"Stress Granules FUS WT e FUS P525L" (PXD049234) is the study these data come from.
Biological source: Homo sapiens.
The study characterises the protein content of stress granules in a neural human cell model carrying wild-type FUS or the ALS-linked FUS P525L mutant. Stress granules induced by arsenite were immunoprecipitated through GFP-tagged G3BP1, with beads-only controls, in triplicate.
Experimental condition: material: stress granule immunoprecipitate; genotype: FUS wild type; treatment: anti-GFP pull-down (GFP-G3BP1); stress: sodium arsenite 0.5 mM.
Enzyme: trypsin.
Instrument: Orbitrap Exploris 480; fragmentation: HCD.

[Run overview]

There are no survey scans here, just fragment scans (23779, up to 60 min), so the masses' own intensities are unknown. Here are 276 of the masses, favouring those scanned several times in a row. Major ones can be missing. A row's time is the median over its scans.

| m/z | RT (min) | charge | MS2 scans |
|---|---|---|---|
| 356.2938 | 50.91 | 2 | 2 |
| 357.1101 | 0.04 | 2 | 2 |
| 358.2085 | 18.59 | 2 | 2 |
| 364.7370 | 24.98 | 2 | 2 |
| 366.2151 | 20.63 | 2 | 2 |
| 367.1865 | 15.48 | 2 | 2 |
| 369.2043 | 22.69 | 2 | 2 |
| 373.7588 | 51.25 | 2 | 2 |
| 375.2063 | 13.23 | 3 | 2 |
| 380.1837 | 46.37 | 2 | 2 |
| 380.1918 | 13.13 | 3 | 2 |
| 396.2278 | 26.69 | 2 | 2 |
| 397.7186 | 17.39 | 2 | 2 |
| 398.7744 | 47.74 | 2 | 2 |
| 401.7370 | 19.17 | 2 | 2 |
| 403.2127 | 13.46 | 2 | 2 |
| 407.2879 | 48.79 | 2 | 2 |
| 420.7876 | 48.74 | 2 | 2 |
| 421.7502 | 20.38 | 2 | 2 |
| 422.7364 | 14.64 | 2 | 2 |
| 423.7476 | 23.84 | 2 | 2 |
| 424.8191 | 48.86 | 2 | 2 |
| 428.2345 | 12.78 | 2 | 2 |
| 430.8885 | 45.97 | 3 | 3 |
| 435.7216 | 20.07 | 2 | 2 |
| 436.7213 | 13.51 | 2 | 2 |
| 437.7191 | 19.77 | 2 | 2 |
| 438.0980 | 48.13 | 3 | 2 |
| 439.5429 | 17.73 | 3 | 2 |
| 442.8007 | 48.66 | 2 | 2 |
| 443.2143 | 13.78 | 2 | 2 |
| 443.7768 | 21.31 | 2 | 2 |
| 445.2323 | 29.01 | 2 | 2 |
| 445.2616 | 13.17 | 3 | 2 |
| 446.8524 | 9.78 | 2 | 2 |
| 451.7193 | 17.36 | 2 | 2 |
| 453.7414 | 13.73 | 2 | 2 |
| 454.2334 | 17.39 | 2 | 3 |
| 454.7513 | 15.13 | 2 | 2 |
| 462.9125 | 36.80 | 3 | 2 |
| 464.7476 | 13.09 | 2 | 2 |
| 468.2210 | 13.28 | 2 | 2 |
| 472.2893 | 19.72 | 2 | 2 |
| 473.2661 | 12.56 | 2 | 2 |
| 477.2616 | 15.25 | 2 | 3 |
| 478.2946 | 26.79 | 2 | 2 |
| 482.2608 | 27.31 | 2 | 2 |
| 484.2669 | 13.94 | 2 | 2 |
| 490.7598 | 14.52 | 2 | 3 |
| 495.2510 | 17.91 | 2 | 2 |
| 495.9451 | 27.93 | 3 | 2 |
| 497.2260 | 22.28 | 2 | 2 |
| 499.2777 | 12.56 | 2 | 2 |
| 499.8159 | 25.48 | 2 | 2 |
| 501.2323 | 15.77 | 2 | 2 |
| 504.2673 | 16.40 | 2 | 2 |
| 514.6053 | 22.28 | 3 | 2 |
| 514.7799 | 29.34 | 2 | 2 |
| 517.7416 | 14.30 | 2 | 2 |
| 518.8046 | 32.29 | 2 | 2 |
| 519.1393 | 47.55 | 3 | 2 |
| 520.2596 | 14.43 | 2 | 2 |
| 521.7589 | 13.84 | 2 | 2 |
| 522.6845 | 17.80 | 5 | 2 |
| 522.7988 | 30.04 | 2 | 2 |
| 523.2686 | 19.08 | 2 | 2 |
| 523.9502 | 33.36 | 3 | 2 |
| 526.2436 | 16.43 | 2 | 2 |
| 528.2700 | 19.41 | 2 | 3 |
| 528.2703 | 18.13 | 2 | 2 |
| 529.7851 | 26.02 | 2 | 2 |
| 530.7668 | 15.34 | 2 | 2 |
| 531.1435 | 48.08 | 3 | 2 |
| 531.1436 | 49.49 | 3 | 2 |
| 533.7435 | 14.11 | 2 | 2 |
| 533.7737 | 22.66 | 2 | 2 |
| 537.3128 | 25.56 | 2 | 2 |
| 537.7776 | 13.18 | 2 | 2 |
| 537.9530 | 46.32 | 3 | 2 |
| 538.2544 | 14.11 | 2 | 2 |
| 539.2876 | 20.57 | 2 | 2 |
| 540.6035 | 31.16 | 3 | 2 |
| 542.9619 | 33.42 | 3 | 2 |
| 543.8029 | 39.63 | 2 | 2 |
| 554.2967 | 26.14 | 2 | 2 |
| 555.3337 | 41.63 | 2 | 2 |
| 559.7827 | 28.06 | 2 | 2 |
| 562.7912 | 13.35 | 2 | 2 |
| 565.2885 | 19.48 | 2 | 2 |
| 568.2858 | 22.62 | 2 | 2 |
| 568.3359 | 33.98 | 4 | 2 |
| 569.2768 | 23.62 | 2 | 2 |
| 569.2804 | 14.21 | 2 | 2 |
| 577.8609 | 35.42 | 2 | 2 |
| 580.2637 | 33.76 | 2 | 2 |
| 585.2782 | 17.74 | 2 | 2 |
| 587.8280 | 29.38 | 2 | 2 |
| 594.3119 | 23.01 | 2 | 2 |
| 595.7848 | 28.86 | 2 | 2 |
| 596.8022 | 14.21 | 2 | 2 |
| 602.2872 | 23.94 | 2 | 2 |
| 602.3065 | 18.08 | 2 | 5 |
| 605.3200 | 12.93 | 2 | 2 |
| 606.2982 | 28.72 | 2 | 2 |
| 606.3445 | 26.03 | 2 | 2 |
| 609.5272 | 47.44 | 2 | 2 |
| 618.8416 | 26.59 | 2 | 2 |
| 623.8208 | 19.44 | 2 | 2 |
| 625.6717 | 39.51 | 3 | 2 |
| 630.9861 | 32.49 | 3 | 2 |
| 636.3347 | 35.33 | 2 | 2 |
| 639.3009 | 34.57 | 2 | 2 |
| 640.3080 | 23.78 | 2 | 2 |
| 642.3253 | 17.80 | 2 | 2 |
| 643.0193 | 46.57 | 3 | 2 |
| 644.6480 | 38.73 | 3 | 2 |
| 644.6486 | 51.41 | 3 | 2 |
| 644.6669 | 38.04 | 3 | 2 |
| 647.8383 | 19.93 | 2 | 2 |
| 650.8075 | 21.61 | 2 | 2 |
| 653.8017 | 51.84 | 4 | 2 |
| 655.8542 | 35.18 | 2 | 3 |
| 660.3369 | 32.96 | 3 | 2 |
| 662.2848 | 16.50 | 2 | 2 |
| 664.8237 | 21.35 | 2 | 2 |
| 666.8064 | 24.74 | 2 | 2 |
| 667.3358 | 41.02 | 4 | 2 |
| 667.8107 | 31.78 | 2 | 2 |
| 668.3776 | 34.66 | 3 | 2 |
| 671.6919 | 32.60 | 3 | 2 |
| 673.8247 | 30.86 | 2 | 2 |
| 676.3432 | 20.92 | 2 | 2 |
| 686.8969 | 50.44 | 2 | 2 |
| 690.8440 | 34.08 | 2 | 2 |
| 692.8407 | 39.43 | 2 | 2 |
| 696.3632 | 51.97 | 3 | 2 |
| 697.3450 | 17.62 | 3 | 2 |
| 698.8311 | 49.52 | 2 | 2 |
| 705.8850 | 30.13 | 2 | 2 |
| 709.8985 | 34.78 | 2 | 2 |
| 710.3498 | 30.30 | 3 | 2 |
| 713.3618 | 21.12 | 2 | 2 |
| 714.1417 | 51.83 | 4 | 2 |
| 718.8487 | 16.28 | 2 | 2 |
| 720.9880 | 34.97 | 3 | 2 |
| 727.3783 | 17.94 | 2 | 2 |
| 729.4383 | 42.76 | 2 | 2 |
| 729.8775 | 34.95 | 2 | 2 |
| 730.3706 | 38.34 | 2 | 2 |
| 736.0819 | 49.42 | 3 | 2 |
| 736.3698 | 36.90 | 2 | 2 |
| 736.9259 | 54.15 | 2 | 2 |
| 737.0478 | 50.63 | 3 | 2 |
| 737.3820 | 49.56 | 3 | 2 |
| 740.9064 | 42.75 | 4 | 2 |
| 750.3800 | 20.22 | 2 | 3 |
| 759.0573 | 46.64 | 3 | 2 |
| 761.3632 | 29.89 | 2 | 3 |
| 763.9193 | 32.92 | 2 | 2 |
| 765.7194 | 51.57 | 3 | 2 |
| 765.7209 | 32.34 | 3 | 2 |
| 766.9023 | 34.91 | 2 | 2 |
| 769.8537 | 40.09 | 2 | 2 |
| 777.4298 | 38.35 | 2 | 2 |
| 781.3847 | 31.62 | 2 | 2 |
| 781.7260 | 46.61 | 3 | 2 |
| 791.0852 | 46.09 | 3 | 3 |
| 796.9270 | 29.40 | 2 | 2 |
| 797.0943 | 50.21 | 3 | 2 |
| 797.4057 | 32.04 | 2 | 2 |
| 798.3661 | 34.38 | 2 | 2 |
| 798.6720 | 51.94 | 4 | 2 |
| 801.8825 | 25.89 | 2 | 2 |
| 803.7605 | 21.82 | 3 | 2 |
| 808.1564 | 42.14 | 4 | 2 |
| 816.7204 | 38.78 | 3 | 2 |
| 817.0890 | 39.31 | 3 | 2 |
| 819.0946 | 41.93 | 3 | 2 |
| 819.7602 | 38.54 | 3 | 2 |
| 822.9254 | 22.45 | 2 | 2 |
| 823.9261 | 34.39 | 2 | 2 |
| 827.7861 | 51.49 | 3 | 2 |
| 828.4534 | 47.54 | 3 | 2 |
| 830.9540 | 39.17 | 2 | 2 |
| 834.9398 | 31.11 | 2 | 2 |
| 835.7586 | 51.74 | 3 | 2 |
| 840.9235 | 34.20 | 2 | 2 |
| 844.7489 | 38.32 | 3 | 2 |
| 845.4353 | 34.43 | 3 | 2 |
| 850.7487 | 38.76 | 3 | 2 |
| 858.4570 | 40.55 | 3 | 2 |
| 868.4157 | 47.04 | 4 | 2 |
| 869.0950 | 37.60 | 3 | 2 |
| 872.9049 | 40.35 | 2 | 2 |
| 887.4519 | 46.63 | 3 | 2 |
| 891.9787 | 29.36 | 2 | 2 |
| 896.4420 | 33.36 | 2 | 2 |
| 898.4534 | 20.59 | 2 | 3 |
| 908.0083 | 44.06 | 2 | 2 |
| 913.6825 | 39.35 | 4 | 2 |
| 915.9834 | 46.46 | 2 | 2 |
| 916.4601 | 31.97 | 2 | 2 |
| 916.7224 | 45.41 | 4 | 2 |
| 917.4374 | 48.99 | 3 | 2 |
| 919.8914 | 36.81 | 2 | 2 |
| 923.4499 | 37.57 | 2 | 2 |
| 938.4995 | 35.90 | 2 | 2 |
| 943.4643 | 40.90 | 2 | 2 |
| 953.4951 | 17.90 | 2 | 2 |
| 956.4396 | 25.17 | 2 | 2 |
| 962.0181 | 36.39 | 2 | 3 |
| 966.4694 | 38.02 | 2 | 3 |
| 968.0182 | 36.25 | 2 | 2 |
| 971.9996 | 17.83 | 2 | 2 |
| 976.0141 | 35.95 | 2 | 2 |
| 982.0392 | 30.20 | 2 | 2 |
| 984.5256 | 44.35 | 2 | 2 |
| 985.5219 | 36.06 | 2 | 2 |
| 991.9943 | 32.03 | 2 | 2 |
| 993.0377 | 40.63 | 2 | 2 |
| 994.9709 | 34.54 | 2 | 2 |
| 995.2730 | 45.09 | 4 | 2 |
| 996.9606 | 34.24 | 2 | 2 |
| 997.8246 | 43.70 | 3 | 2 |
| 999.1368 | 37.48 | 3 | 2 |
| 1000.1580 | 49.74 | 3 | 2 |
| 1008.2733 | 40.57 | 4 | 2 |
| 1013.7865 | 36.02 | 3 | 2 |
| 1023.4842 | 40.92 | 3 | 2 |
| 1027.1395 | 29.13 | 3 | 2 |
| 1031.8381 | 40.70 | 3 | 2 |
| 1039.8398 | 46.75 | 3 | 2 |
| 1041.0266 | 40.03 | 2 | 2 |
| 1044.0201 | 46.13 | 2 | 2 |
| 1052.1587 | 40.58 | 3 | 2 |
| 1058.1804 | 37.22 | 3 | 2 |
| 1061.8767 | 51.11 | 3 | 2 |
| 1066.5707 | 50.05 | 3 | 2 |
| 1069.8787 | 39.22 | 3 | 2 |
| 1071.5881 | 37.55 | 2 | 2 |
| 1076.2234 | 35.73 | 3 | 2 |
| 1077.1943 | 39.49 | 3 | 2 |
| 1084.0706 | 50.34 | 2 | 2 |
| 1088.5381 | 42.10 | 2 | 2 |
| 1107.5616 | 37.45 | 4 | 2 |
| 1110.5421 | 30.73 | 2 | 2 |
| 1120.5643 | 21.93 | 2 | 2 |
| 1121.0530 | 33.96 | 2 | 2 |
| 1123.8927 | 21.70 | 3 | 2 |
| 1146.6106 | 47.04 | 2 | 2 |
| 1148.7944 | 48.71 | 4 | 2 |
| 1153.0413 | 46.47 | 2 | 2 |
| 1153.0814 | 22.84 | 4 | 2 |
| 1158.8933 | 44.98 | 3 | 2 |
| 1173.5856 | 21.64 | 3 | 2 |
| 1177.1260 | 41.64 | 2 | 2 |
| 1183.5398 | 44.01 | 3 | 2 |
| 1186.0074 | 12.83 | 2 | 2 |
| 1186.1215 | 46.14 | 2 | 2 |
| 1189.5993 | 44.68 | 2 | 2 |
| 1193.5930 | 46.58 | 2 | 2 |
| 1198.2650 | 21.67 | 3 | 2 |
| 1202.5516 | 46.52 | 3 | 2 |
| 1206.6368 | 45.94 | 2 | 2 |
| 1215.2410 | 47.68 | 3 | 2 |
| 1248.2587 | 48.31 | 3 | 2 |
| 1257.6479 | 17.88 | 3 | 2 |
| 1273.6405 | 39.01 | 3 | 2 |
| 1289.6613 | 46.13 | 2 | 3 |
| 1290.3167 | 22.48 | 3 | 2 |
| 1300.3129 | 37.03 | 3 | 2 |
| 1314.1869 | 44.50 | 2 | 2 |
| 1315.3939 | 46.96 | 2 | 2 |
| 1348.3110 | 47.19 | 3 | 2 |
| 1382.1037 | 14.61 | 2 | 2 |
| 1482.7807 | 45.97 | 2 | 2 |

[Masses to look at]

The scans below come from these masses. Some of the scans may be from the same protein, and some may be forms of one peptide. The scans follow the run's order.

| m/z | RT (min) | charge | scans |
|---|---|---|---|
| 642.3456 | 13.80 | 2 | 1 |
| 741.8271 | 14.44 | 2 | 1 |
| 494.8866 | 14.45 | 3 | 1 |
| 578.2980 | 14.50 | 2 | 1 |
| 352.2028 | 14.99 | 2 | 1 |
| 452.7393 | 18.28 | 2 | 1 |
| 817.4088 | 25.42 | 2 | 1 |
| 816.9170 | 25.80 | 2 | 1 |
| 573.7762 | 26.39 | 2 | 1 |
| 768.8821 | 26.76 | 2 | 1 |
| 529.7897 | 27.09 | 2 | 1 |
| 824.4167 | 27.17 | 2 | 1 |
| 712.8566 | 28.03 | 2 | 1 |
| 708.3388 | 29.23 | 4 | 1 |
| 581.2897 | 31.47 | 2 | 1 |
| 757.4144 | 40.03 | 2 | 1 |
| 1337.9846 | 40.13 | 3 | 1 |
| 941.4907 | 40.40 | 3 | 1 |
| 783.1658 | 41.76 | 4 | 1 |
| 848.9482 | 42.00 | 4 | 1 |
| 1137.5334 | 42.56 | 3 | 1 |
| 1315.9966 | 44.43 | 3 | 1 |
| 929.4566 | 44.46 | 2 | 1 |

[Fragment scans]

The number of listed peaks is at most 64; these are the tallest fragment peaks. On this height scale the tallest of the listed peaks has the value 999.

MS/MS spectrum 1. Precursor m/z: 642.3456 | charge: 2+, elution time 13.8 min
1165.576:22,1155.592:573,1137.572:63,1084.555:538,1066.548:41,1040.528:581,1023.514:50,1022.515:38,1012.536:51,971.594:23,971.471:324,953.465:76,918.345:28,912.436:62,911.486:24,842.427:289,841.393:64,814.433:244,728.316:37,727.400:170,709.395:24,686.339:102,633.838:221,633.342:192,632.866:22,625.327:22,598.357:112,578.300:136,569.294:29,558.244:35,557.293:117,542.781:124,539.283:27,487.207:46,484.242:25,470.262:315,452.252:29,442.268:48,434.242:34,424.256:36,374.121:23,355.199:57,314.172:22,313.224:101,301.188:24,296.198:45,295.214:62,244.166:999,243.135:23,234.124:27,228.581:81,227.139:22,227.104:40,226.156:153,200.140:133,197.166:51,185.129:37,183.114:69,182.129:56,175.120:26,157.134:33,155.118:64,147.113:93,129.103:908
Fragment matches: {"244.166": "y(2)", "129.103": "y(1)-18", "1040.528": "b(9)", "1155.592": "y(10)", "1084.555": "y(9)", "971.471": "y(8)", "470.262": "y(4)", "842.427": "y(7)", "814.433": "b(7)", "633.838": "precursor-17^2+", "633.342": "precursor-18^2+", "727.400": "y(6)", "226.156": "y(2)-18", "578.300": "y(10)^2+", "200.140": "b(2)", "542.781": "y(9)^2+", "557.293": "b(5)", "598.357": "y(5)", "686.339": "b(6)", "313.224": "b(3)", "147.113": "y(1)", "953.465": "y(8)-18", "183.114": "b(2)-17", "1137.572": "b(10)", "295.214": "b(3)-18", "355.199": "y(3)-18", "182.129": "b(2)-18", "1012.536": "a(9)", "442.268": "b(4)", "487.207": "int LEDE", "296.198": "b(3)-17", "1066.548": "y(9)-18", "227.104": "int PE", "1022.515": "b(9)-18", "185.129": "int AL", "424.256": "b(4)-18", "157.134": "int AL-28", "452.252": "y(4)-18", "569.294": "b(10)^2+", "539.283": "b(5)-18", "484.242": "int EKPE", "911.486": "b(8)", "709.395": "y(6)-18", "243.135": "int LE", "374.121": "int EDE", "227.139": "y(2)-17", "314.172": "int ALE"}
Best candidate: KALEDEKPEPK
Probability correct: 0.99
Not ruled out: -
Protein: Centrosomal protein of 78 kDa (CEP78, Q5JTW2)

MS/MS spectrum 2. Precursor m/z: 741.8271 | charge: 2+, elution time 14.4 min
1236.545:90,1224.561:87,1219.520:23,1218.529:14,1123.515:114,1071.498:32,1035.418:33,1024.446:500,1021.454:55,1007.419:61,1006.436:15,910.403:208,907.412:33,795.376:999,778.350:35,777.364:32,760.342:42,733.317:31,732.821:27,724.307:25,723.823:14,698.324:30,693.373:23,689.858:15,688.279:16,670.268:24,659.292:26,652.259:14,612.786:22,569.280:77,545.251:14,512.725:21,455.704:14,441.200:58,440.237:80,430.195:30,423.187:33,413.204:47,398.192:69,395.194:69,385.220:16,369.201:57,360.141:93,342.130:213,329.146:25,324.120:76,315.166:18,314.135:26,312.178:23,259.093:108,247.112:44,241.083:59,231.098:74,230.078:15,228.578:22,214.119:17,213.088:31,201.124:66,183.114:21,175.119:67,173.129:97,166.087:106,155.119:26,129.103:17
Fragment matches: {"795.376": "y(7)", "1024.446": "y(9)", "342.130": "b(3)-18", "910.403": "y(8)", "1123.515": "y(10)", "259.093": "b(2)", "173.129": "int TV-28", "360.141": "b(3)", "1224.561": "y(11)", "440.237": "y(4)", "569.280": "y(5)", "231.098": "a(2)", "398.192": "y(7)^2+", "175.119": "y(1)", "201.124": "int TV", "1007.419": "y(9)-17", "241.083": "b(2)-18", "441.200": "b(4)-18", "369.201": "y(3)", "778.350": "y(7)-17", "777.364": "y(7)-18", "733.317": "precursor-17^2+", "213.088": "int DP", "430.195": "int TVND", "698.324": "y(6)", "732.821": "precursor-18^2+", "329.146": "int VND", "670.268": "b(6)-18", "312.178": "y(2)", "612.786": "y(11)^2+", "512.725": "y(9)^2+", "183.114": "int TV-18", "315.166": "int TVN", "214.119": "int VN", "688.279": "b(6)", "230.078": "int ND", "1006.436": "y(9)-18", "455.704": "y(8)^2+"}
Best candidate: EETVNDPEEAGHR
Probability correct: 0.99
Not ruled out: -
Protein: Nucleolar protein 56 (NOP56, O00567)

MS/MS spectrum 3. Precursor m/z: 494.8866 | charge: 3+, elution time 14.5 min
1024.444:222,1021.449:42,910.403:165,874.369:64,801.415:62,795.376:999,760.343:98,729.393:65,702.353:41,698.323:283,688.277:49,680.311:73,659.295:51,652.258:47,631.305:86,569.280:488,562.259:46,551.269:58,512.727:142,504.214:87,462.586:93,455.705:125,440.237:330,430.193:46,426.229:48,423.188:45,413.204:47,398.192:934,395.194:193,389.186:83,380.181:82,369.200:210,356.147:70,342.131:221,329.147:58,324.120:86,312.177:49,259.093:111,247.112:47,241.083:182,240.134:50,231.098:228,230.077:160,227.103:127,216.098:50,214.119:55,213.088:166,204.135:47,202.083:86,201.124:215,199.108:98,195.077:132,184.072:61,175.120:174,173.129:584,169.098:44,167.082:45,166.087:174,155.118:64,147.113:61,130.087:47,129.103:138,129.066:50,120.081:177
The same neutral mass as scan 2, in a different charge state and at about the same time. The peaks in common include scan 2's y(5), y(6), y(7), y(7)^2+, y(8), y(8)^2+, y(9) and y(9)^2+.
Fragment matches: {"795.376": "y(7)", "398.192": "y(7)^2+", "173.129": "int TV-28", "569.280": "y(5)", "440.237": "y(4)", "698.323": "y(6)", "231.098": "a(2)", "1024.444": "y(9)", "342.131": "b(3)-18", "201.124": "int TV", "369.200": "y(3)", "241.083": "b(2)-18", "175.120": "y(1)", "213.088": "int DP", "910.403": "y(8)", "230.077": "int ND", "512.727": "y(9)^2+", "227.103": "int PE", "455.705": "y(8)^2+", "259.093": "b(2)", "199.108": "int PE-28", "504.214": "y(9)-17^2+", "202.083": "int ND-28", "389.186": "y(7)-18^2+", "680.311": "y(6)-18", "356.147": "int PEE", "551.269": "y(5)-18", "329.147": "int VND", "214.119": "int VN", "129.066": "int AG", "688.277": "b(6)", "312.177": "y(2)", "562.259": "y(10)^2+", "430.193": "int TVND"}
Best candidate: EETVNDPEEAGHR
Probability correct: 0.99
Not ruled out: -
Protein: Nucleolar protein 56 (NOP56, O00567)

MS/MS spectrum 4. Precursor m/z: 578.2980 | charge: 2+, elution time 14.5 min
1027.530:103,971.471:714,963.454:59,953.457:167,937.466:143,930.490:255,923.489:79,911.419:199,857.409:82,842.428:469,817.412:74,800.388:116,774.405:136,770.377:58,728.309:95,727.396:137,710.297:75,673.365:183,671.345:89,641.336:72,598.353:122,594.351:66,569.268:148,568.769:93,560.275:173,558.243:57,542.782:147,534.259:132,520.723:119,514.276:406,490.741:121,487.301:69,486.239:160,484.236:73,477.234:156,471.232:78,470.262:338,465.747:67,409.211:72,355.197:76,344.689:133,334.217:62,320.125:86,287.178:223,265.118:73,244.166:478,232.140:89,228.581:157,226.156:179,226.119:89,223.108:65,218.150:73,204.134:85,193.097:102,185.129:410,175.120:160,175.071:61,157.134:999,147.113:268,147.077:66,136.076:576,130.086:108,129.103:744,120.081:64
Relative to scan 1, this peptide measures about 128.10 Da lighter. Shared peaks include scan 1's y(1), y(2), y(4), y(5), y(6), y(7), y(8) and y(9)^2+. Shifted by that mass: scan 1's b(3) to 185.129 (b(2) here), b(6) to 558.243 (b(5) here).
Fragment matches: {"157.134": "a(2)", "129.103": "y(1)-18", "971.471": "y(8)", "244.166": "y(2)", "842.428": "y(7)", "185.129": "b(2)", "470.262": "y(4)", "147.113": "y(1)", "226.156": "y(2)-18", "953.457": "y(8)-18", "486.239": "y(8)^2+", "477.234": "y(8)-18^2+", "542.782": "y(9)^2+", "727.396": "y(6)", "598.353": "y(5)", "130.086": "y(1)-17", "355.197": "y(3)-18", "558.243": "b(5)"}
Best candidate: ALEDEKPEPK
Probability correct: 0.99
Not ruled out: -
Protein: Centrosomal protein of 78 kDa (CEP78, Q5JTW2)

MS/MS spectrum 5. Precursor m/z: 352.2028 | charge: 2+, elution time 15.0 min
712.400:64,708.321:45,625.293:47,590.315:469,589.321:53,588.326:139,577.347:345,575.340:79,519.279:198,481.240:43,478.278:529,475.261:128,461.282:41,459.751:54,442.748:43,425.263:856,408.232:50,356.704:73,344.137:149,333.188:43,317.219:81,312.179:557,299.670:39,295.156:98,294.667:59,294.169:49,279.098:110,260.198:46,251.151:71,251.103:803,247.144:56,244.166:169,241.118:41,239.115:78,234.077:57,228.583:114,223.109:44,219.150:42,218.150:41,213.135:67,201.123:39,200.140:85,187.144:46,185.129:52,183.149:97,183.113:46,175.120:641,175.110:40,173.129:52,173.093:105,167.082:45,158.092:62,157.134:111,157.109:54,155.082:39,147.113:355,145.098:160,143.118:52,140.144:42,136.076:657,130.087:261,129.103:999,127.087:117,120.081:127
Fragment matches: {"129.103": "y(1)-18", "590.315": "y(6)", "147.113": "y(1)", "130.087": "y(1)-17", "519.279": "y(5)", "244.166": "a(3)", "157.134": "a(2)", "317.219": "y(3)", "185.129": "b(2)", "260.198": "y(2)"}
Best candidate: IASDGLK
Probability correct: 0.70
Not ruled out: -
Protein: Small ribosomal subunit protein eS1 (RPS3A, P61247), if the peptide is right

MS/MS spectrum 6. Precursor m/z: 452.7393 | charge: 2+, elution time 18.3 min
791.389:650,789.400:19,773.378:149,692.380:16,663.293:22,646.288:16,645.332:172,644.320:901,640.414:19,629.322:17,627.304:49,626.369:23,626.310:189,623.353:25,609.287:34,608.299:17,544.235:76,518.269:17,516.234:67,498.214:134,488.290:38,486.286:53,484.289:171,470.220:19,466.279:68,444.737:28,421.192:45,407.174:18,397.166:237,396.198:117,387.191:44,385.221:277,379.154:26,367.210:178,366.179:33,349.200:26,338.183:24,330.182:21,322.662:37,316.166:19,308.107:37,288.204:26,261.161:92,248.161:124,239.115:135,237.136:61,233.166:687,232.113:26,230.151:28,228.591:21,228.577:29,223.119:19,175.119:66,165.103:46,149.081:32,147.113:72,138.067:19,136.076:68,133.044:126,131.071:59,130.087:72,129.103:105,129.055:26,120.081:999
Fragment matches: {"120.081": "imm F", "644.320": "y(5)", "233.166": "a(2)", "791.389": "y(6)", "385.221": "y(3)", "397.166": "int C[Carbamidomethyl]VH", "626.310": "y(5)-18", "367.210": "y(3)-18", "484.289": "y(4)", "773.378": "y(6)-18", "239.115": "int HT", "498.214": "int C[Carbamidomethyl]VHT", "133.044": "imm C(cam)", "248.161": "y(2)", "396.198": "y(6)^2+", "129.103": "y(1)-18", "261.161": "b(2)", "544.235": "int FC[Carbamidomethyl]VH", "130.087": "y(1)-17", "147.113": "y(1)", "466.279": "y(4)-18", "237.136": "int VH", "421.192": "b(3)", "387.191": "y(6)-18^2+", "322.662": "y(5)^2+", "308.107": "int FC[Carbamidomethyl]", "230.151": "y(2)-18", "338.183": "int VHT", "407.174": "int FC[Carbamidomethyl]V"}
Best candidate: LFC[Carbamidomethyl]VHTK
Probability correct: 0.99
Not ruled out: -
Protein: Enhancer of mRNA-decapping protein 4 (EDC4, Q6P2E9)

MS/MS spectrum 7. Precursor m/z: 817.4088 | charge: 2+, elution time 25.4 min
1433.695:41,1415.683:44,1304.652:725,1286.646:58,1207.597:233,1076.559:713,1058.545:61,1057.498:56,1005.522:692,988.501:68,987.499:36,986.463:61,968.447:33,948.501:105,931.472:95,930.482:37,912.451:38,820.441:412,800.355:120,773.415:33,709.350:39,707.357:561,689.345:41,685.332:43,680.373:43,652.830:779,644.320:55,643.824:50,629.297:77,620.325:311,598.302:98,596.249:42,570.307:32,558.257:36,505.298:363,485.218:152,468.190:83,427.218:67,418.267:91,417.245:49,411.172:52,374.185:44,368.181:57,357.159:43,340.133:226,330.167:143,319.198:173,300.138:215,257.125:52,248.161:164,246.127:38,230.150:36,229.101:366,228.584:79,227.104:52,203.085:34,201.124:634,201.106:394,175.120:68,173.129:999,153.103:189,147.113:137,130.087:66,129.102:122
Fragment matches: {"173.129": "a(2)", "652.830": "y(13)^2+", "1304.652": "y(13)", "1076.559": "y(11)", "1005.522": "y(10)", "201.124": "b(2)", "707.357": "y(7)", "820.441": "y(8)", "201.106": "int PM-28", "229.101": "int PM", "505.298": "y(5)", "620.325": "y(6)", "1207.597": "y(12)", "300.138": "int PMA", "319.198": "y(3)", "248.161": "y(2)", "485.218": "int PMAGQ", "330.167": "b(3)", "147.113": "y(1)", "129.102": "y(1)-18", "948.501": "y(9)", "598.302": "int PMAGQL", "931.472": "y(9)-17", "418.267": "y(4)", "629.297": "b(6)", "988.501": "y(10)-17", "427.218": "b(4)", "130.087": "y(1)-17", "1058.545": "y(11)-18", "1286.646": "y(13)-18", "644.320": "y(13)-17^2+", "227.104": "int EP", "257.125": "int AGQ", "643.824": "y(13)-18^2+", "1415.683": "y(14)-18", "357.159": "int PMAG", "1433.695": "y(14)", "689.345": "y(7)-18", "930.482": "y(9)-18", "230.150": "y(2)-18", "558.257": "b(5)", "203.085": "int MA"}
Best candidate: SLEPMAGQLSN[Deamidated]SVATK
Probability correct: 0.99
Not ruled out: -
Protein: Enhancer of mRNA-decapping protein 4 (EDC4, Q6P2E9)

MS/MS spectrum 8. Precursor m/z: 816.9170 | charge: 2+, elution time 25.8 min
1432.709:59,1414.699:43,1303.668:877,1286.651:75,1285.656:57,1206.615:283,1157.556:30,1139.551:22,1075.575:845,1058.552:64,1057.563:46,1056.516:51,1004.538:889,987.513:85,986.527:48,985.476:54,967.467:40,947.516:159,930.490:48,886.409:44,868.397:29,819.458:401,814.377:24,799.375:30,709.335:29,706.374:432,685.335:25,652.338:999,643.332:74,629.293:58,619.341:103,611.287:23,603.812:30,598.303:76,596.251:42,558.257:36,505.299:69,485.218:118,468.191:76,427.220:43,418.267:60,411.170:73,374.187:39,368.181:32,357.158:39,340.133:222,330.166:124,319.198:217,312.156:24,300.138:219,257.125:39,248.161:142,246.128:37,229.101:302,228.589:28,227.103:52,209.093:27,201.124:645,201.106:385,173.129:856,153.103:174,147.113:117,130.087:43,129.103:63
Compared with scan 7, this peptide measures about 0.98 Da lighter. Shared peaks include scan 7's b(4), b(5), b(6), y(1), y(2), y(3), y(4) and y(5). Shifted by that mass: that scan's y(6) to 619.341, y(7) to 706.374, y(8) to 819.458, y(9) to 947.516, y(10) to 1004.538.
Fragment matches: {"652.338": "y(13)^2+", "1004.538": "y(10)", "1303.668": "y(13)", "173.129": "a(2)", "1075.575": "y(11)", "201.124": "b(2)", "706.374": "y(7)", "819.458": "y(8)", "201.106": "int PM-28", "229.101": "int PM", "1206.615": "y(12)", "300.138": "int PMA", "319.198": "y(3)", "947.516": "y(9)", "248.161": "y(2)", "330.166": "b(3)", "485.218": "int PMAGQ", "147.113": "y(1)", "619.341": "y(6)", "987.513": "y(10)-17", "598.303": "int PMAGQL", "1286.651": "y(13)-17", "643.332": "y(13)-18^2+", "505.299": "y(5)", "1058.552": "y(11)-17", "129.103": "y(1)-18", "418.267": "y(4)", "1432.709": "y(14)", "629.293": "b(6)", "1285.656": "y(13)-18", "227.103": "int EP", "986.527": "y(10)-18", "930.490": "y(9)-17", "1057.563": "y(11)-18", "130.087": "y(1)-17", "427.220": "b(4)", "1414.699": "y(14)-18", "357.158": "int PMAG", "257.125": "int AGQ", "558.257": "b(5)", "603.812": "y(12)^2+", "209.093": "int EP-18", "312.156": "b(3)-18", "814.377": "b(8)", "611.287": "b(6)-18"}
Best candidate: SLEPMAGQLSNSVATK
Probability correct: 0.99
Not ruled out: -
Protein: Enhancer of mRNA-decapping protein 4 (EDC4, Q6P2E9)

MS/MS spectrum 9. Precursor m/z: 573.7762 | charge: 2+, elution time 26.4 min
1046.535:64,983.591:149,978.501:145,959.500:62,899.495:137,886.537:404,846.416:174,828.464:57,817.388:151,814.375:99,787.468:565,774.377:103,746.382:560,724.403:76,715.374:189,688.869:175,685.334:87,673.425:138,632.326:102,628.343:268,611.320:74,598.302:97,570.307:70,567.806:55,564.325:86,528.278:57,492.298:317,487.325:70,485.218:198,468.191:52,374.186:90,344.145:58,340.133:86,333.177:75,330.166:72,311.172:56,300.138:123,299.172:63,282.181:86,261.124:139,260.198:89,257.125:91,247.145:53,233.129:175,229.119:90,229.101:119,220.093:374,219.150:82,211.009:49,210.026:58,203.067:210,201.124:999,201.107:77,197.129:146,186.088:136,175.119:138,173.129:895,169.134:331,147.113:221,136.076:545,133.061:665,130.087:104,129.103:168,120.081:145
Against scan 8, the neutral mass is about 486.28 Da lighter. The peaks in common include that scan's b(2), b(3) and b(8). Moved by the same mass: that scan's y(6) to 133.061 (y(1) here), y(7) to 220.093 (y(2) here), y(8) to 333.177 (y(3) here), y(13) to 817.388 (y(8) here).
Fragment matches: {"201.124": "b(2)", "173.129": "a(2)", "133.061": "y(1)", "220.093": "y(2)", "203.067": "y(2)-17", "485.218": "int PMAGQ", "817.388": "y(8)", "300.138": "int PMA", "814.375": "b(8)", "598.302": "int PMAGQL", "257.125": "int AGQ", "333.177": "y(3)", "330.166": "b(3)", "299.172": "int GQL"}
Best candidate: SLEPMAGQLSN
Probability correct: 0.99
Not ruled out: -
Protein: Enhancer of mRNA-decapping protein 4 (EDC4, Q6P2E9)

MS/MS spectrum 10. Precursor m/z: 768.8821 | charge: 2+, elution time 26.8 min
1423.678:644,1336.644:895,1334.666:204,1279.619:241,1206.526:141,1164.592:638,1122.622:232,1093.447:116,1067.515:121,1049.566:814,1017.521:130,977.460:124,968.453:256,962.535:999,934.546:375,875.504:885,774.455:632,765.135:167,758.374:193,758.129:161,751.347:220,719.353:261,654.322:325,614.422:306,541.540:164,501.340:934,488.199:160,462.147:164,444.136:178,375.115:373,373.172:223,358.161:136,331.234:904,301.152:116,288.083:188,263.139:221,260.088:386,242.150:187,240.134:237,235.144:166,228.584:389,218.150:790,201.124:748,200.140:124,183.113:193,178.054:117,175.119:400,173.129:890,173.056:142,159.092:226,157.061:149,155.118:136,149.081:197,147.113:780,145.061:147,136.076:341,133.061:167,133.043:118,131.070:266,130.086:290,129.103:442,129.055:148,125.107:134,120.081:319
Fragment matches: {"962.535": "y(9)", "501.340": "y(5)", "331.234": "y(3)", "1336.644": "y(13)", "173.129": "a(2)", "875.504": "y(8)", "1049.566": "y(10)", "218.150": "y(2)", "147.113": "y(1)", "201.124": "b(2)", "1423.678": "y(14)", "1164.592": "y(11)", "774.455": "y(7)", "129.103": "y(1)-18", "260.088": "int SGD", "375.115": "int SGDD", "614.422": "y(6)", "130.086": "y(1)-17", "1279.619": "y(12)", "240.134": "b(3)-18", "373.172": "b(4)", "183.113": "b(2)-18", "288.083": "int GDD", "488.199": "b(5)", "145.061": "int SG", "173.056": "int GD", "1206.526": "b(12)", "200.140": "y(2)-18", "133.043": "imm C(cam)", "1093.447": "b(11)"}
Best candidate: LSGDDSSTC[Carbamidomethyl]IGILAK
Probability correct: 0.99
Not ruled out: -
Protein: Enhancer of mRNA-decapping protein 4 (EDC4, Q6P2E9)

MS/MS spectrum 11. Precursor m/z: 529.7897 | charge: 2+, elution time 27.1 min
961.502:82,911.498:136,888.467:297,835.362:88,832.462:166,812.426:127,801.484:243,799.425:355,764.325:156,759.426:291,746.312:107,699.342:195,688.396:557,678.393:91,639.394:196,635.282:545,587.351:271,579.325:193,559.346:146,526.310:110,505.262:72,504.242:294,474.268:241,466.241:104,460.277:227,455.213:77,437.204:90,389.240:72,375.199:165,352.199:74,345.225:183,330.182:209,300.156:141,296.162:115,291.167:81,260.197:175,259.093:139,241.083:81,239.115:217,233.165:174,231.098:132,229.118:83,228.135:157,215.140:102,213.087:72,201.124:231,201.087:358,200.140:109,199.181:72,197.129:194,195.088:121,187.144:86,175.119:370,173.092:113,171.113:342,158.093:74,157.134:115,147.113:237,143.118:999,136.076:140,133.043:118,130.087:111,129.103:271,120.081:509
Fragment matches: {"143.118": "a(2)", "171.113": "b(2)", "888.467": "y(8)", "759.426": "y(7)", "129.103": "y(1)-18", "147.113": "y(1)", "460.277": "y(4)", "260.197": "y(2)", "559.346": "y(5)", "300.156": "b(3)", "130.087": "y(1)-17", "389.240": "y(3)"}
Best candidate: GLEAEVAELK
Probability correct: 0.99
Not ruled out: -
Protein: Centrosomal protein of 83 kDa (CEP83, Q9Y592)

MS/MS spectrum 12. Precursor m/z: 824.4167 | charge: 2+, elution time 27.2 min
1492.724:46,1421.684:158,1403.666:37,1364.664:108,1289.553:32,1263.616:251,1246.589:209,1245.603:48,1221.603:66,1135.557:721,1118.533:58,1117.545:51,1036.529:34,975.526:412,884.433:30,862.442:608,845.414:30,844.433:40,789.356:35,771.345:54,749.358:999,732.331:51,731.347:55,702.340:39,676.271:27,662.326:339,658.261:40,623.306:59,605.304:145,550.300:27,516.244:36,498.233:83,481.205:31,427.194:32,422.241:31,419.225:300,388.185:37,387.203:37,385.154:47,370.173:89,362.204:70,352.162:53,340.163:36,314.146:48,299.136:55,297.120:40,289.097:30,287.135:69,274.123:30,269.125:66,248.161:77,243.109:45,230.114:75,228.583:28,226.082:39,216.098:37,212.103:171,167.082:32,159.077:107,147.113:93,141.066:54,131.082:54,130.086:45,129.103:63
Fragment matches: {"147.113": "y(1)", "1221.603": "y(10)", "129.103": "y(1)-18", "314.146": "b(3)", "130.086": "y(1)-17", "243.109": "b(2)", "297.120": "b(3)-17", "226.082": "b(2)-17", "1036.529": "y(8)", "422.241": "y(3)", "550.300": "y(4)"}
Best candidate: QNALGQMQNIQFQK
Probability correct: 0.90
Not ruled out: -
Protein: Centrosomal protein of 78 kDa (CEP78, Q5JTW2)

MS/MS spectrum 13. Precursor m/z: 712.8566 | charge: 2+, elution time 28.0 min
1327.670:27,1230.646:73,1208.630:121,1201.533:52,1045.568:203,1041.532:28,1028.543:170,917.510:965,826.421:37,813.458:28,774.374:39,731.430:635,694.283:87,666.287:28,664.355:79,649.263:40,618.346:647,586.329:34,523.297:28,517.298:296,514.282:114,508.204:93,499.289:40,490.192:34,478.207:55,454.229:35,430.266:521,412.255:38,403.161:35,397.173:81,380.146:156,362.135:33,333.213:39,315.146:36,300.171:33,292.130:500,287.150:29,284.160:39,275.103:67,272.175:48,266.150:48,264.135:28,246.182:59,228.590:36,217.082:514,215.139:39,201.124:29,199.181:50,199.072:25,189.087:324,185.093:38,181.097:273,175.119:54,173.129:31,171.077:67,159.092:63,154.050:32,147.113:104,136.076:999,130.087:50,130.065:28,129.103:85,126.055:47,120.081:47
Fragment matches: {"136.076": "imm Y", "917.510": "y(8)", "618.346": "y(6)", "731.430": "y(7)", "430.266": "y(4)", "217.082": "b(2)", "292.130": "int YQ", "189.087": "a(2)", "517.298": "y(5)", "1045.568": "y(9)", "1028.543": "y(9)-17", "380.146": "b(3)", "1208.630": "y(10)", "514.282": "y(9)-18^2+", "147.113": "y(1)", "508.204": "b(4)", "694.283": "b(5)", "129.103": "y(1)-18", "159.092": "imm W", "246.182": "y(2)", "478.207": "int YQW", "130.087": "y(1)-17", "266.150": "int PSV-18", "272.175": "int WI-28", "499.289": "y(5)-18", "215.139": "int IT", "333.213": "y(3)", "284.160": "int PSV", "412.255": "y(4)-18", "185.093": "int SP", "315.146": "int QW", "490.192": "b(4)-18", "362.135": "b(3)-18", "300.171": "int WI", "287.150": "int QW-28", "264.135": "int YQ-28", "666.287": "a(5)", "199.072": "b(2)-18"}
Best candidate: SEYQWITSPSVK
Probability correct: 0.99
Not ruled out: -
Protein: Centrosomal protein of 78 kDa (CEP78, Q5JTW2)

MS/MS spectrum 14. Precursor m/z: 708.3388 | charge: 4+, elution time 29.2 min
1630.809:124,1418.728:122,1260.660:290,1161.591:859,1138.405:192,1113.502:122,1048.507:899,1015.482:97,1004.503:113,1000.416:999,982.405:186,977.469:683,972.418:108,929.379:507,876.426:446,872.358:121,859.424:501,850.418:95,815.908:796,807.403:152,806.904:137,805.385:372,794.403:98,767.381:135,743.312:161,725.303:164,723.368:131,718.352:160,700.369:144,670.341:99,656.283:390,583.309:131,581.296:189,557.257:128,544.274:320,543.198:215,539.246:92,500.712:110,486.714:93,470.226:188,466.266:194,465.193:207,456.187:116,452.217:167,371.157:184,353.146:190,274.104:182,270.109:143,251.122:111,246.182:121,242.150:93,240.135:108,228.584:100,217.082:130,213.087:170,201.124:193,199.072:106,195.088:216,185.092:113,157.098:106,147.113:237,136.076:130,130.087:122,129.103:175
Fragment matches: {"1000.416": "b(10)", "1048.507": "y(10)", "1161.591": "y(11)", "815.908": "y(16)^2+", "977.469": "y(9)", "929.379": "b(9)", "859.424": "y(17)^2+", "876.426": "y(8)", "656.283": "b(6)", "805.385": "y(7)", "544.274": "y(16)^3+", "1260.660": "y(12)", "147.113": "y(1)", "195.088": "b(2)", "543.198": "b(5)", "465.193": "b(9)^2+", "466.266": "y(4)", "201.124": "int LS", "581.296": "y(5)", "470.226": "int PDGTV", "982.405": "b(10)-18", "371.157": "int PDGT", "274.104": "int SEG", "129.103": "y(1)-18", "213.087": "int PD", "725.303": "b(7)-18", "743.312": "b(7)", "718.352": "y(6)", "807.403": "y(16)-17^2+", "270.109": "int PDG", "806.904": "y(16)-18^2+", "767.381": "y(15)^2+", "583.309": "int PDGTVL", "136.076": "imm Y", "217.082": "int SE", "557.257": "b(11)^2+", "1630.809": "y(16)", "1113.502": "b(11)", "1418.728": "y(14)", "130.087": "y(1)-17", "246.182": "y(2)", "872.358": "b(8)", "456.187": "b(9)-18^2+", "185.092": "int SP", "500.712": "b(10)^2+", "972.418": "a(10)", "199.072": "int SE-18", "157.098": "int SP-28", "850.418": "y(25)^3+", "242.150": "int GAL"}
Best candidate: GHSTC[Carbamidomethyl]LSEGALSPDGTVLATASHDGYVK
Probability correct: 0.99
Not ruled out: -
Protein: Enhancer of mRNA-decapping protein 4 (EDC4, Q6P2E9)

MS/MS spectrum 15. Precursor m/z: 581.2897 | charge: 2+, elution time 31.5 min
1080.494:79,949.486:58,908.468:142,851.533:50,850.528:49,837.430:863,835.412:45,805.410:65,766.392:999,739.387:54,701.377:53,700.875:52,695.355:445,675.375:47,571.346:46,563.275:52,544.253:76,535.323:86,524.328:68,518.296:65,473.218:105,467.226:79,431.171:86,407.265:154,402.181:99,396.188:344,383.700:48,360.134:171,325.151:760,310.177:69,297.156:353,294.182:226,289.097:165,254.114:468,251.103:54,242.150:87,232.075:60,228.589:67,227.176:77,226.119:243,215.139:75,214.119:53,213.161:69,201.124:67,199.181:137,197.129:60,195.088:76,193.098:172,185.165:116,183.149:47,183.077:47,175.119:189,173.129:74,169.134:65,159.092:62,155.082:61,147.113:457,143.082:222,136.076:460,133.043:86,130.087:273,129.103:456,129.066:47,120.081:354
Fragment matches: {"766.392": "y(6)", "837.430": "y(7)", "325.151": "b(4)", "254.114": "b(3)", "147.113": "y(1)", "129.103": "y(1)-18", "695.355": "y(5)", "120.081": "imm F", "297.156": "a(4)", "396.188": "b(5)", "130.087": "y(1)-17", "226.119": "a(3)", "294.182": "y(2)", "143.082": "int AA", "360.134": "int AC[Carbamidomethyl]Q", "289.097": "int C[Carbamidomethyl]Q", "407.265": "y(3)", "908.468": "y(8)", "473.218": "int AC[Carbamidomethyl]QL", "402.181": "int C[Carbamidomethyl]QL", "242.150": "int QL", "133.043": "imm C(cam)", "431.171": "int AAC[Carbamidomethyl]Q", "535.323": "y(4)", "467.226": "b(6)", "518.296": "y(4)-17", "155.082": "a(2)", "232.075": "int AC[Carbamidomethyl]", "214.119": "int AAA", "383.700": "y(6)^2+", "183.077": "b(2)"}
Best candidate: [Gln->pyro-Glu]-QAAAAAC[Carbamidomethyl]QLFK
Probability correct: 0.99
Not ruled out: -
Protein: ATP-dependent RNA helicase DHX30 (DHX30, Q7L2E3)

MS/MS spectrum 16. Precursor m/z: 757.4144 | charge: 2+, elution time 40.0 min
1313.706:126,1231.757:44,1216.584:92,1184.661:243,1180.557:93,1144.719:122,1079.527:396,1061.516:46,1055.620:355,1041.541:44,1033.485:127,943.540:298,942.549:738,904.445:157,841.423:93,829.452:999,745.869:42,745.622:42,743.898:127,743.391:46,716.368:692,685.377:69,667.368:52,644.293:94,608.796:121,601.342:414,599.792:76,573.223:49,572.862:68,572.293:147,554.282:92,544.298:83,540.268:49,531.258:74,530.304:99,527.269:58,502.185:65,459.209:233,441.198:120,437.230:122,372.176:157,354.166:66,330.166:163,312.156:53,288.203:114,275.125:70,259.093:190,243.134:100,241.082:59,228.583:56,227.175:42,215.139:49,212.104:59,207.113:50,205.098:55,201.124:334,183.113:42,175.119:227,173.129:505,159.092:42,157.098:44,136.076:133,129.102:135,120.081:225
Fragment matches: {"829.452": "y(7)", "716.368": "y(6)", "173.129": "a(2)", "601.342": "y(5)", "1055.620": "y(9)", "201.124": "b(2)", "1184.661": "y(10)", "459.209": "b(4)", "175.119": "y(1)", "259.093": "int EE", "330.166": "b(3)", "372.176": "int LEE", "572.293": "b(5)", "1313.706": "y(11)", "441.198": "b(4)-18", "288.203": "y(2)", "243.134": "int LE", "530.304": "y(4)", "554.282": "b(5)-18", "544.298": "a(5)", "685.377": "b(6)", "354.166": "int LEE-18", "241.082": "int EE-18", "312.156": "b(3)-18", "667.368": "b(6)-18", "215.139": "int LE-28", "183.113": "b(2)-18", "227.175": "int LL"}
Best candidate: SLEELLLDANQLR
Probability correct: 0.99
Not ruled out: -
Protein: Protein scribble homolog (SCRIB, Q14160) (or a close relative)

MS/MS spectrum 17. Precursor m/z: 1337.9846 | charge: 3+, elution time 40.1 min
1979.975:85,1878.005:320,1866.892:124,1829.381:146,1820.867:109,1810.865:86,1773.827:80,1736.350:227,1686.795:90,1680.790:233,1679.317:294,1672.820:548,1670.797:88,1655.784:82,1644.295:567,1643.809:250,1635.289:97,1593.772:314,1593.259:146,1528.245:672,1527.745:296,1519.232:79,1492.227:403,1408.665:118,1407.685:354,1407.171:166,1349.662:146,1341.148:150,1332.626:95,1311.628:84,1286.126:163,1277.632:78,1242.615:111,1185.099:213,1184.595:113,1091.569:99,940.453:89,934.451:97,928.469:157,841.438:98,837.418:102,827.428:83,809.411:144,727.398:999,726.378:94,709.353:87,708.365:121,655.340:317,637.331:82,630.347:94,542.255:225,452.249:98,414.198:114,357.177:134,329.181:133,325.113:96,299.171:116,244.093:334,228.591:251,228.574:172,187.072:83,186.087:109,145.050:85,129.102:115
Fragment matches: {"727.398": "y(6)", "1528.245": "y(28)^2+ 13C", "1672.820": "y(15)", "1492.227": "y(27)^2+", "1407.685": "y(25)^2+ 13C", "244.093": "b(3)", "655.340": "b(7)", "1593.772": "y(29)^2+ 13C", "1527.745": "y(28)^2+", "1679.317": "y(31)^2+", "1643.809": "y(30)^2+", "542.255": "b(6)", "1185.099": "y(21)^2+ 13C", "1407.171": "y(25)^2+", "928.469": "y(8)", "1341.148": "y(24)-17^2+", "1349.662": "y(24)^2+", "1593.259": "y(29)^2+", "809.411": "b(9)-18", "357.177": "b(4)", "329.181": "a(4)", "1866.892": "y(17)", "708.365": "b(8)-18", "299.171": "int LGQ", "129.102": "y(1)-18", "414.198": "b(5)", "1184.595": "y(21)^2+", "186.087": "int GQ", "452.249": "int PPKE", "841.438": "y(7)", "1635.289": "y(30)-17^2+", "630.347": "y(5)", "726.378": "b(8)", "940.453": "b(10)-18", "1670.797": "y(31)-17^2+", "709.353": "b(8)-17", "1979.975": "y(18)", "827.428": "b(9)", "187.072": "b(2)", "637.331": "b(7)-18", "1655.784": "y(15)-17", "1773.827": "b(18)-18", "1519.232": "y(28)-17^2+"}
Best candidate: DAGLGQLATMAGIDQSDFQLLGHPQMTSTVSNPPKEEK
Probability correct: 0.99
Not ruled out: -
Protein: Centrosomal protein of 78 kDa (CEP78, Q5JTW2)

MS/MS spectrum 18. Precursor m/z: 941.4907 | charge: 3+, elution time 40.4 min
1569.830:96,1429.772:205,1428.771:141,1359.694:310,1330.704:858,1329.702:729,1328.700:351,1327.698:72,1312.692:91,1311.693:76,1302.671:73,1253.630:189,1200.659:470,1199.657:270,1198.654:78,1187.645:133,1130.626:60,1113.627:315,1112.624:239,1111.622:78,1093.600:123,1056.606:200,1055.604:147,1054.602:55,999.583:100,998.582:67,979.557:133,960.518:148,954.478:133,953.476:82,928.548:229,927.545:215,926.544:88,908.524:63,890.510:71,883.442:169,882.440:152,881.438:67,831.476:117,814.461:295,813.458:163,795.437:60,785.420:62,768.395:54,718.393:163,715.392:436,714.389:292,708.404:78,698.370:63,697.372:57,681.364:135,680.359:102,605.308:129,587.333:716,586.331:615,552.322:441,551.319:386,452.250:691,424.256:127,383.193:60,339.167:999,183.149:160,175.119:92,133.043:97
Fragment matches: {"1359.694": "y(13)", "1253.630": "b(12)", "718.393": "y(6)", "960.518": "y(8)", "1187.645": "y(11)", "979.557": "b(10)", "605.308": "y(5)", "1093.600": "b(11)", "831.476": "y(7)", "133.043": "imm C(cam)", "1569.830": "y(15)", "708.404": "b(7)", "1302.671": "y(12)", "890.510": "b(9)-18", "908.524": "b(9)", "785.420": "y(15)^2+", "795.437": "b(8)", "383.193": "int PIGD", "1130.626": "y(10)"}
Best candidate: SASLVHLSLANC[Carbamidomethyl]PIGDGGLEIIC[Carbamidomethyl]QGIK
Probability correct: 0.99
Not ruled out: -
Protein: Centrosomal protein of 78 kDa (CEP78, Q5JTW2)

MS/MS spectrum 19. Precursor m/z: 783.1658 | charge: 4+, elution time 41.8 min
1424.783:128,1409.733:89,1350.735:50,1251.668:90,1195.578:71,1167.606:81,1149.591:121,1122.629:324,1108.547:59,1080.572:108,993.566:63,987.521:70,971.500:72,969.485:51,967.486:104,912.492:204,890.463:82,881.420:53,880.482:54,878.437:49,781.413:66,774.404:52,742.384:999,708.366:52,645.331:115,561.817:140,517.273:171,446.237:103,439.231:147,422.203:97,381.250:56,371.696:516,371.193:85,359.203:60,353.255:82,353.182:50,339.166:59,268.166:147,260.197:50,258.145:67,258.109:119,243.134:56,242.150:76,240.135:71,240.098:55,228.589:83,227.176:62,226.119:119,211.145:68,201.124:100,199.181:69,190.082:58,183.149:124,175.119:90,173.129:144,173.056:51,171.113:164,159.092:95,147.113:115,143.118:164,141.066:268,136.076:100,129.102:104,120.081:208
Fragment matches: {"742.384": "y(7)", "371.696": "y(7)^2+", "1122.629": "y(11)", "912.492": "y(9)", "517.273": "y(5)", "171.113": "int LG", "143.118": "int LG-28", "268.166": "int PLG", "439.231": "b(5)", "173.129": "int LS-28", "561.817": "y(11)^2+", "183.149": "int PL-28", "1149.591": "b(13)-18", "258.109": "int QE", "226.119": "int PQ", "645.331": "y(6)", "1080.572": "b(12)", "967.486": "b(11)", "446.237": "y(4)", "201.124": "int LS", "422.203": "b(5)-17", "1251.668": "y(12)", "175.119": "y(1)", "1409.733": "b(15)", "371.193": "int ELQ", "1167.606": "b(13)", "242.150": "int LQ", "211.145": "int PL", "359.203": "y(3)", "381.250": "int PLGL", "243.134": "int LE", "240.098": "int QE-18", "708.366": "b(8)", "353.182": "int ELQ-18", "1350.735": "y(13)", "878.437": "b(10)-18"}
Best candidate: GPGQVPTATSALSLELQEVEPLGLPQASPSR
Probability correct: 0.99
Not ruled out: -
Protein: Enhancer of mRNA-decapping protein 4 (EDC4, Q6P2E9)

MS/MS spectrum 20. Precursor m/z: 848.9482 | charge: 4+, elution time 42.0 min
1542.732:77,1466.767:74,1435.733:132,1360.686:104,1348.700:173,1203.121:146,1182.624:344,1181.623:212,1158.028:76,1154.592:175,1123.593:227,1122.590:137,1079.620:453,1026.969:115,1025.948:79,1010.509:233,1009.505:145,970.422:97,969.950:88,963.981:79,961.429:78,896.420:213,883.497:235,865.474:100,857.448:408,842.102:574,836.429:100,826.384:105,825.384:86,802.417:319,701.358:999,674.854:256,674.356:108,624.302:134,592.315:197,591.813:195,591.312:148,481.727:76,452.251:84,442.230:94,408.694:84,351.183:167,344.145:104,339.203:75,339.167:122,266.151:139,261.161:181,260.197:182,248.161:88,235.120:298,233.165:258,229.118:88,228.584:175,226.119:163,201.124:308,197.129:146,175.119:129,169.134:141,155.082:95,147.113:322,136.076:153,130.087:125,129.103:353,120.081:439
Fragment matches: {"701.358": "y(6)", "1079.620": "b(10)", "120.081": "imm F", "857.448": "y(8)", "883.497": "b(8)", "351.183": "y(6)^2+", "175.119": "y(1)", "963.981": "y(19)^2+"}
Best candidate: IPLPLDSFPVPVSTPEGLGTSSNNLGVPATEQR with an M+3 precursor
Probability correct: 0.60
Not ruled out: -
Protein: Centrosomal protein of 78 kDa (CEP78, Q5JTW2), if the peptide is right

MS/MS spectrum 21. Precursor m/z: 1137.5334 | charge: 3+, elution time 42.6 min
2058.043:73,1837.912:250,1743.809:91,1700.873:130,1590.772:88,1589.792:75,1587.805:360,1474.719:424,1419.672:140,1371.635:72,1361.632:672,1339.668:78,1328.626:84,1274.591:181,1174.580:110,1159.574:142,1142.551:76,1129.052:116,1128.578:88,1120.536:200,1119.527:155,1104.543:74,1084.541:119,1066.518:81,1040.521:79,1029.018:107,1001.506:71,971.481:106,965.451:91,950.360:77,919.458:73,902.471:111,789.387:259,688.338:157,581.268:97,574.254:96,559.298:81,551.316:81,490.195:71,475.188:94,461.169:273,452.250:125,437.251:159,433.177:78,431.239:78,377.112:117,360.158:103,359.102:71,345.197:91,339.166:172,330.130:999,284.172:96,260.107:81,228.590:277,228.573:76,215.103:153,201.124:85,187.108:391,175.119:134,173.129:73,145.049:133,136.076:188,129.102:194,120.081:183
Fragment matches: {"330.130": "b(3)", "1361.632": "y(11)", "1474.719": "y(12)", "187.108": "a(2)", "1587.805": "y(13)", "461.169": "b(4)", "789.387": "y(6)", "129.102": "y(1)-18", "136.076": "imm Y", "120.081": "imm F", "1274.591": "y(10)", "688.338": "y(5)", "215.103": "b(2)", "1159.574": "y(9)", "1700.873": "y(14)", "1084.541": "y(19)-17^2+", "377.112": "int C[Carbamidomethyl]DT", "902.471": "y(7)", "1174.580": "y(20)^2+", "1029.018": "y(18)^2+", "360.158": "int DML", "574.254": "b(5)", "284.172": "y(2)", "201.124": "int LS", "559.298": "y(4)", "431.239": "y(3)", "433.177": "a(4)", "950.360": "b(8)", "1142.551": "y(9)-17", "173.129": "int LS-28", "490.195": "int LC[Carbamidomethyl]DT", "359.102": "int C[Carbamidomethyl]DT-18"}
Best candidate: DVDMLC[Carbamidomethyl]DTLYQGGNQLLLSDQELTEQFHK
Probability correct: 0.99
Not ruled out: -
Protein: HAUS augmin-like complex subunit 3 (HAUS3, Q68CZ6)

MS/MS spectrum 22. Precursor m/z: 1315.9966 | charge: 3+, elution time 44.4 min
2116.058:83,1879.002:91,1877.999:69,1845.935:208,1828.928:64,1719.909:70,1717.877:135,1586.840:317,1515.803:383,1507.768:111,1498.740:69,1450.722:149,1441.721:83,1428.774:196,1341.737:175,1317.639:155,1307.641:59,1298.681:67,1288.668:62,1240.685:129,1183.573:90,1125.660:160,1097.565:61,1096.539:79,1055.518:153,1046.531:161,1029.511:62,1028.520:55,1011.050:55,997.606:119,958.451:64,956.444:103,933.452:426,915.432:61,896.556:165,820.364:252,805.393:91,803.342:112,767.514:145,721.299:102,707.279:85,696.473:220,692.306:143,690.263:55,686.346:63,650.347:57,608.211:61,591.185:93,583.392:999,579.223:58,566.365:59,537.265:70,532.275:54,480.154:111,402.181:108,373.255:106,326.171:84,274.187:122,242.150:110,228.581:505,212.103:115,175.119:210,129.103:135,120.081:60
Fragment matches: {"583.392": "y(5)", "933.452": "b(8)", "1515.803": "y(14)", "1586.840": "y(15)", "820.364": "b(7)", "696.473": "y(6)", "175.119": "y(1)", "1845.935": "y(17)", "1428.774": "y(13)", "1341.737": "y(12)", "896.556": "y(8)", "1046.531": "b(9)", "1125.660": "y(10)", "1450.722": "y(27)^2+", "767.514": "y(7)", "1717.877": "y(16)", "1240.685": "y(11)", "274.187": "y(2)", "997.606": "y(9)", "212.103": "int PN", "803.342": "b(7)-17", "480.154": "int C[Carbamidomethyl]FGD", "242.150": "b(2)", "402.181": "b(3)", "373.255": "y(3)", "721.299": "b(6)", "326.171": "int PLD", "2116.058": "y(20)", "1441.721": "y(27)-18^2+", "537.265": "int PNPLD", "1498.740": "y(28)-17^2+", "1828.928": "y(17)-17", "1029.511": "b(9)-17", "915.432": "b(8)-18", "120.081": "imm F", "566.365": "y(5)-17", "1028.520": "b(9)-18"}
Best candidate: LQC[Carbamidomethyl]FGDVIIPNPLDTFGNVQMASSTDQTEALPLVVR
Probability correct: 0.99
Not ruled out: -
Protein: Prospero homeobox protein 1 (PROX1, Q92786)

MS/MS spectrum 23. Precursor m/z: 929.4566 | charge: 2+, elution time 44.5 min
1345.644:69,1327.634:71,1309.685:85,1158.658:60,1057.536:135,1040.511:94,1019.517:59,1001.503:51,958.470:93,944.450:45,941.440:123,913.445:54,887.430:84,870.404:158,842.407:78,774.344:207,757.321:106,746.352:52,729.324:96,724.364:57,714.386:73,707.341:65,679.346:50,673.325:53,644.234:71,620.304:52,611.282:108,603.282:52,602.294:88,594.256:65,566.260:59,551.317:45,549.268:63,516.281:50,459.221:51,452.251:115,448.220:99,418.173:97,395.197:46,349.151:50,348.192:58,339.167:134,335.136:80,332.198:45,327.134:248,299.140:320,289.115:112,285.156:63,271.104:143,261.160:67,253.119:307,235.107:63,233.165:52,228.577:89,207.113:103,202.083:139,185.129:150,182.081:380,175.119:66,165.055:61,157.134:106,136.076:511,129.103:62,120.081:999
Fragment matches: {"120.081": "imm F", "136.076": "imm Y", "182.081": "y(1)", "299.140": "a(2)", "253.119": "y(2)", "327.134": "b(2)", "774.344": "b(6)", "870.404": "b(7)-17", "185.129": "int IA", "271.104": "int SNS-18", "202.083": "int SN", "1057.536": "b(9)", "941.440": "b(8)-17", "289.115": "int SNS", "157.134": "int IA-28", "757.321": "b(6)-17", "448.220": "int YGNL", "1040.511": "b(9)-17", "958.470": "b(8)", "887.430": "b(7)", "335.136": "int YGN", "644.234": "b(5)-17", "1327.634": "b(12)-18", "1345.644": "b(12)", "261.160": "int FL", "235.107": "y(2)-18", "285.156": "int GNL", "348.192": "y(3)-18", "746.352": "a(6)", "233.165": "int FL-28", "349.151": "int NSF", "332.198": "int FLA"}
Best candidate: YYYGNLIAVSNSFLAY
Probability correct: 0.99
Not ruled out: -
Protein: Enhancer of mRNA-decapping protein 4 (EDC4, Q6P2E9)

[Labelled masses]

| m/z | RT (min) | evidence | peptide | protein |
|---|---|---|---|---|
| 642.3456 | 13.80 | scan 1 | KALEDEKPEPK | CEP78 |
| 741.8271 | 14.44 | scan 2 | EETVNDPEEAGHR | NOP56 |
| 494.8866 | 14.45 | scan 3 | EETVNDPEEAGHR | NOP56 |
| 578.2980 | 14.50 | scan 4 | ALEDEKPEPK | CEP78 |
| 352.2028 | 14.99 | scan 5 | IASDGLK (uncertain) | RPS3A, if the peptide is right |
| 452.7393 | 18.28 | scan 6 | LFC[Carbamidomethyl]VHTK | EDC4 |
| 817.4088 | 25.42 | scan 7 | SLEPMAGQLSN[Deamidated]SVATK | EDC4 |
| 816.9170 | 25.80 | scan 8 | SLEPMAGQLSNSVATK | EDC4 |
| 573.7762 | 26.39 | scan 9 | SLEPMAGQLSN | EDC4 |
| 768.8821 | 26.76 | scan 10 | LSGDDSSTC[Carbamidomethyl]IGILAK | EDC4 |
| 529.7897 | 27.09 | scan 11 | GLEAEVAELK | CEP83 |
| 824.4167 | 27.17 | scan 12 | QNALGQMQNIQFQK | CEP78 |
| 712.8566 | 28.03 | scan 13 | SEYQWITSPSVK | CEP78 |
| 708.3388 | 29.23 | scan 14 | GHSTC[Carbamidomethyl]LSEGALSPDGTVLATASHDGYVK | EDC4 |
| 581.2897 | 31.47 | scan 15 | [Gln->pyro-Glu]-QAAAAAC[Carbamidomethyl]QLFK | DHX30 |
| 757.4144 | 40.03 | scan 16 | SLEELLLDANQLR | SCRIB (or a close relative) |
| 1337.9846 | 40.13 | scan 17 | DAGLGQLATMAGIDQSDFQLLGHPQMTSTVSNPPKEEK | CEP78 |
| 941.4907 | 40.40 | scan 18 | SASLVHLSLANC[Carbamidomethyl]PIGDGGLEIIC[Carbamidomethyl]QGIK | CEP78 |
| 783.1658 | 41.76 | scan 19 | GPGQVPTATSALSLELQEVEPLGLPQASPSR | EDC4 |
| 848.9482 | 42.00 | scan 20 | IPLPLDSFPVPVSTPEGLGTSSNNLGVPATEQR with an M+3 precursor (uncertain) | CEP78, if the peptide is right |
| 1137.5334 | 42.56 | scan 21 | DVDMLC[Carbamidomethyl]DTLYQGGNQLLLSDQELTEQFHK | HAUS3 |
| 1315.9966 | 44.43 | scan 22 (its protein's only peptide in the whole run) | LQC[Carbamidomethyl]FGDVIIPNPLDTFGNVQMASSTDQTEALPLVVR | PROX1 (rests on one peptide) |
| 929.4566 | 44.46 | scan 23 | YYYGNLIAVSNSFLAY | EDC4 |

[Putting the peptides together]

- Scans 1, 4, 12, 13, 17 and 18: 6 peptides of Centrosomal protein of 78 kDa (CEP78, Q5JTW2). These scans cover residues 147-173, 318-329 and 540-602 of its 689 residues. Scan 20 may belong here too.
- Scans 6, 7, 8, 9, 10, 14, 19 and 23: 7 peptides of Enhancer of mRNA-decapping protein 4 (EDC4, Q6P2E9). These scans cover residues 82-96, 132-147, 295-322, 508-514, 696-726 and 1058-1073 of its 1401 residues.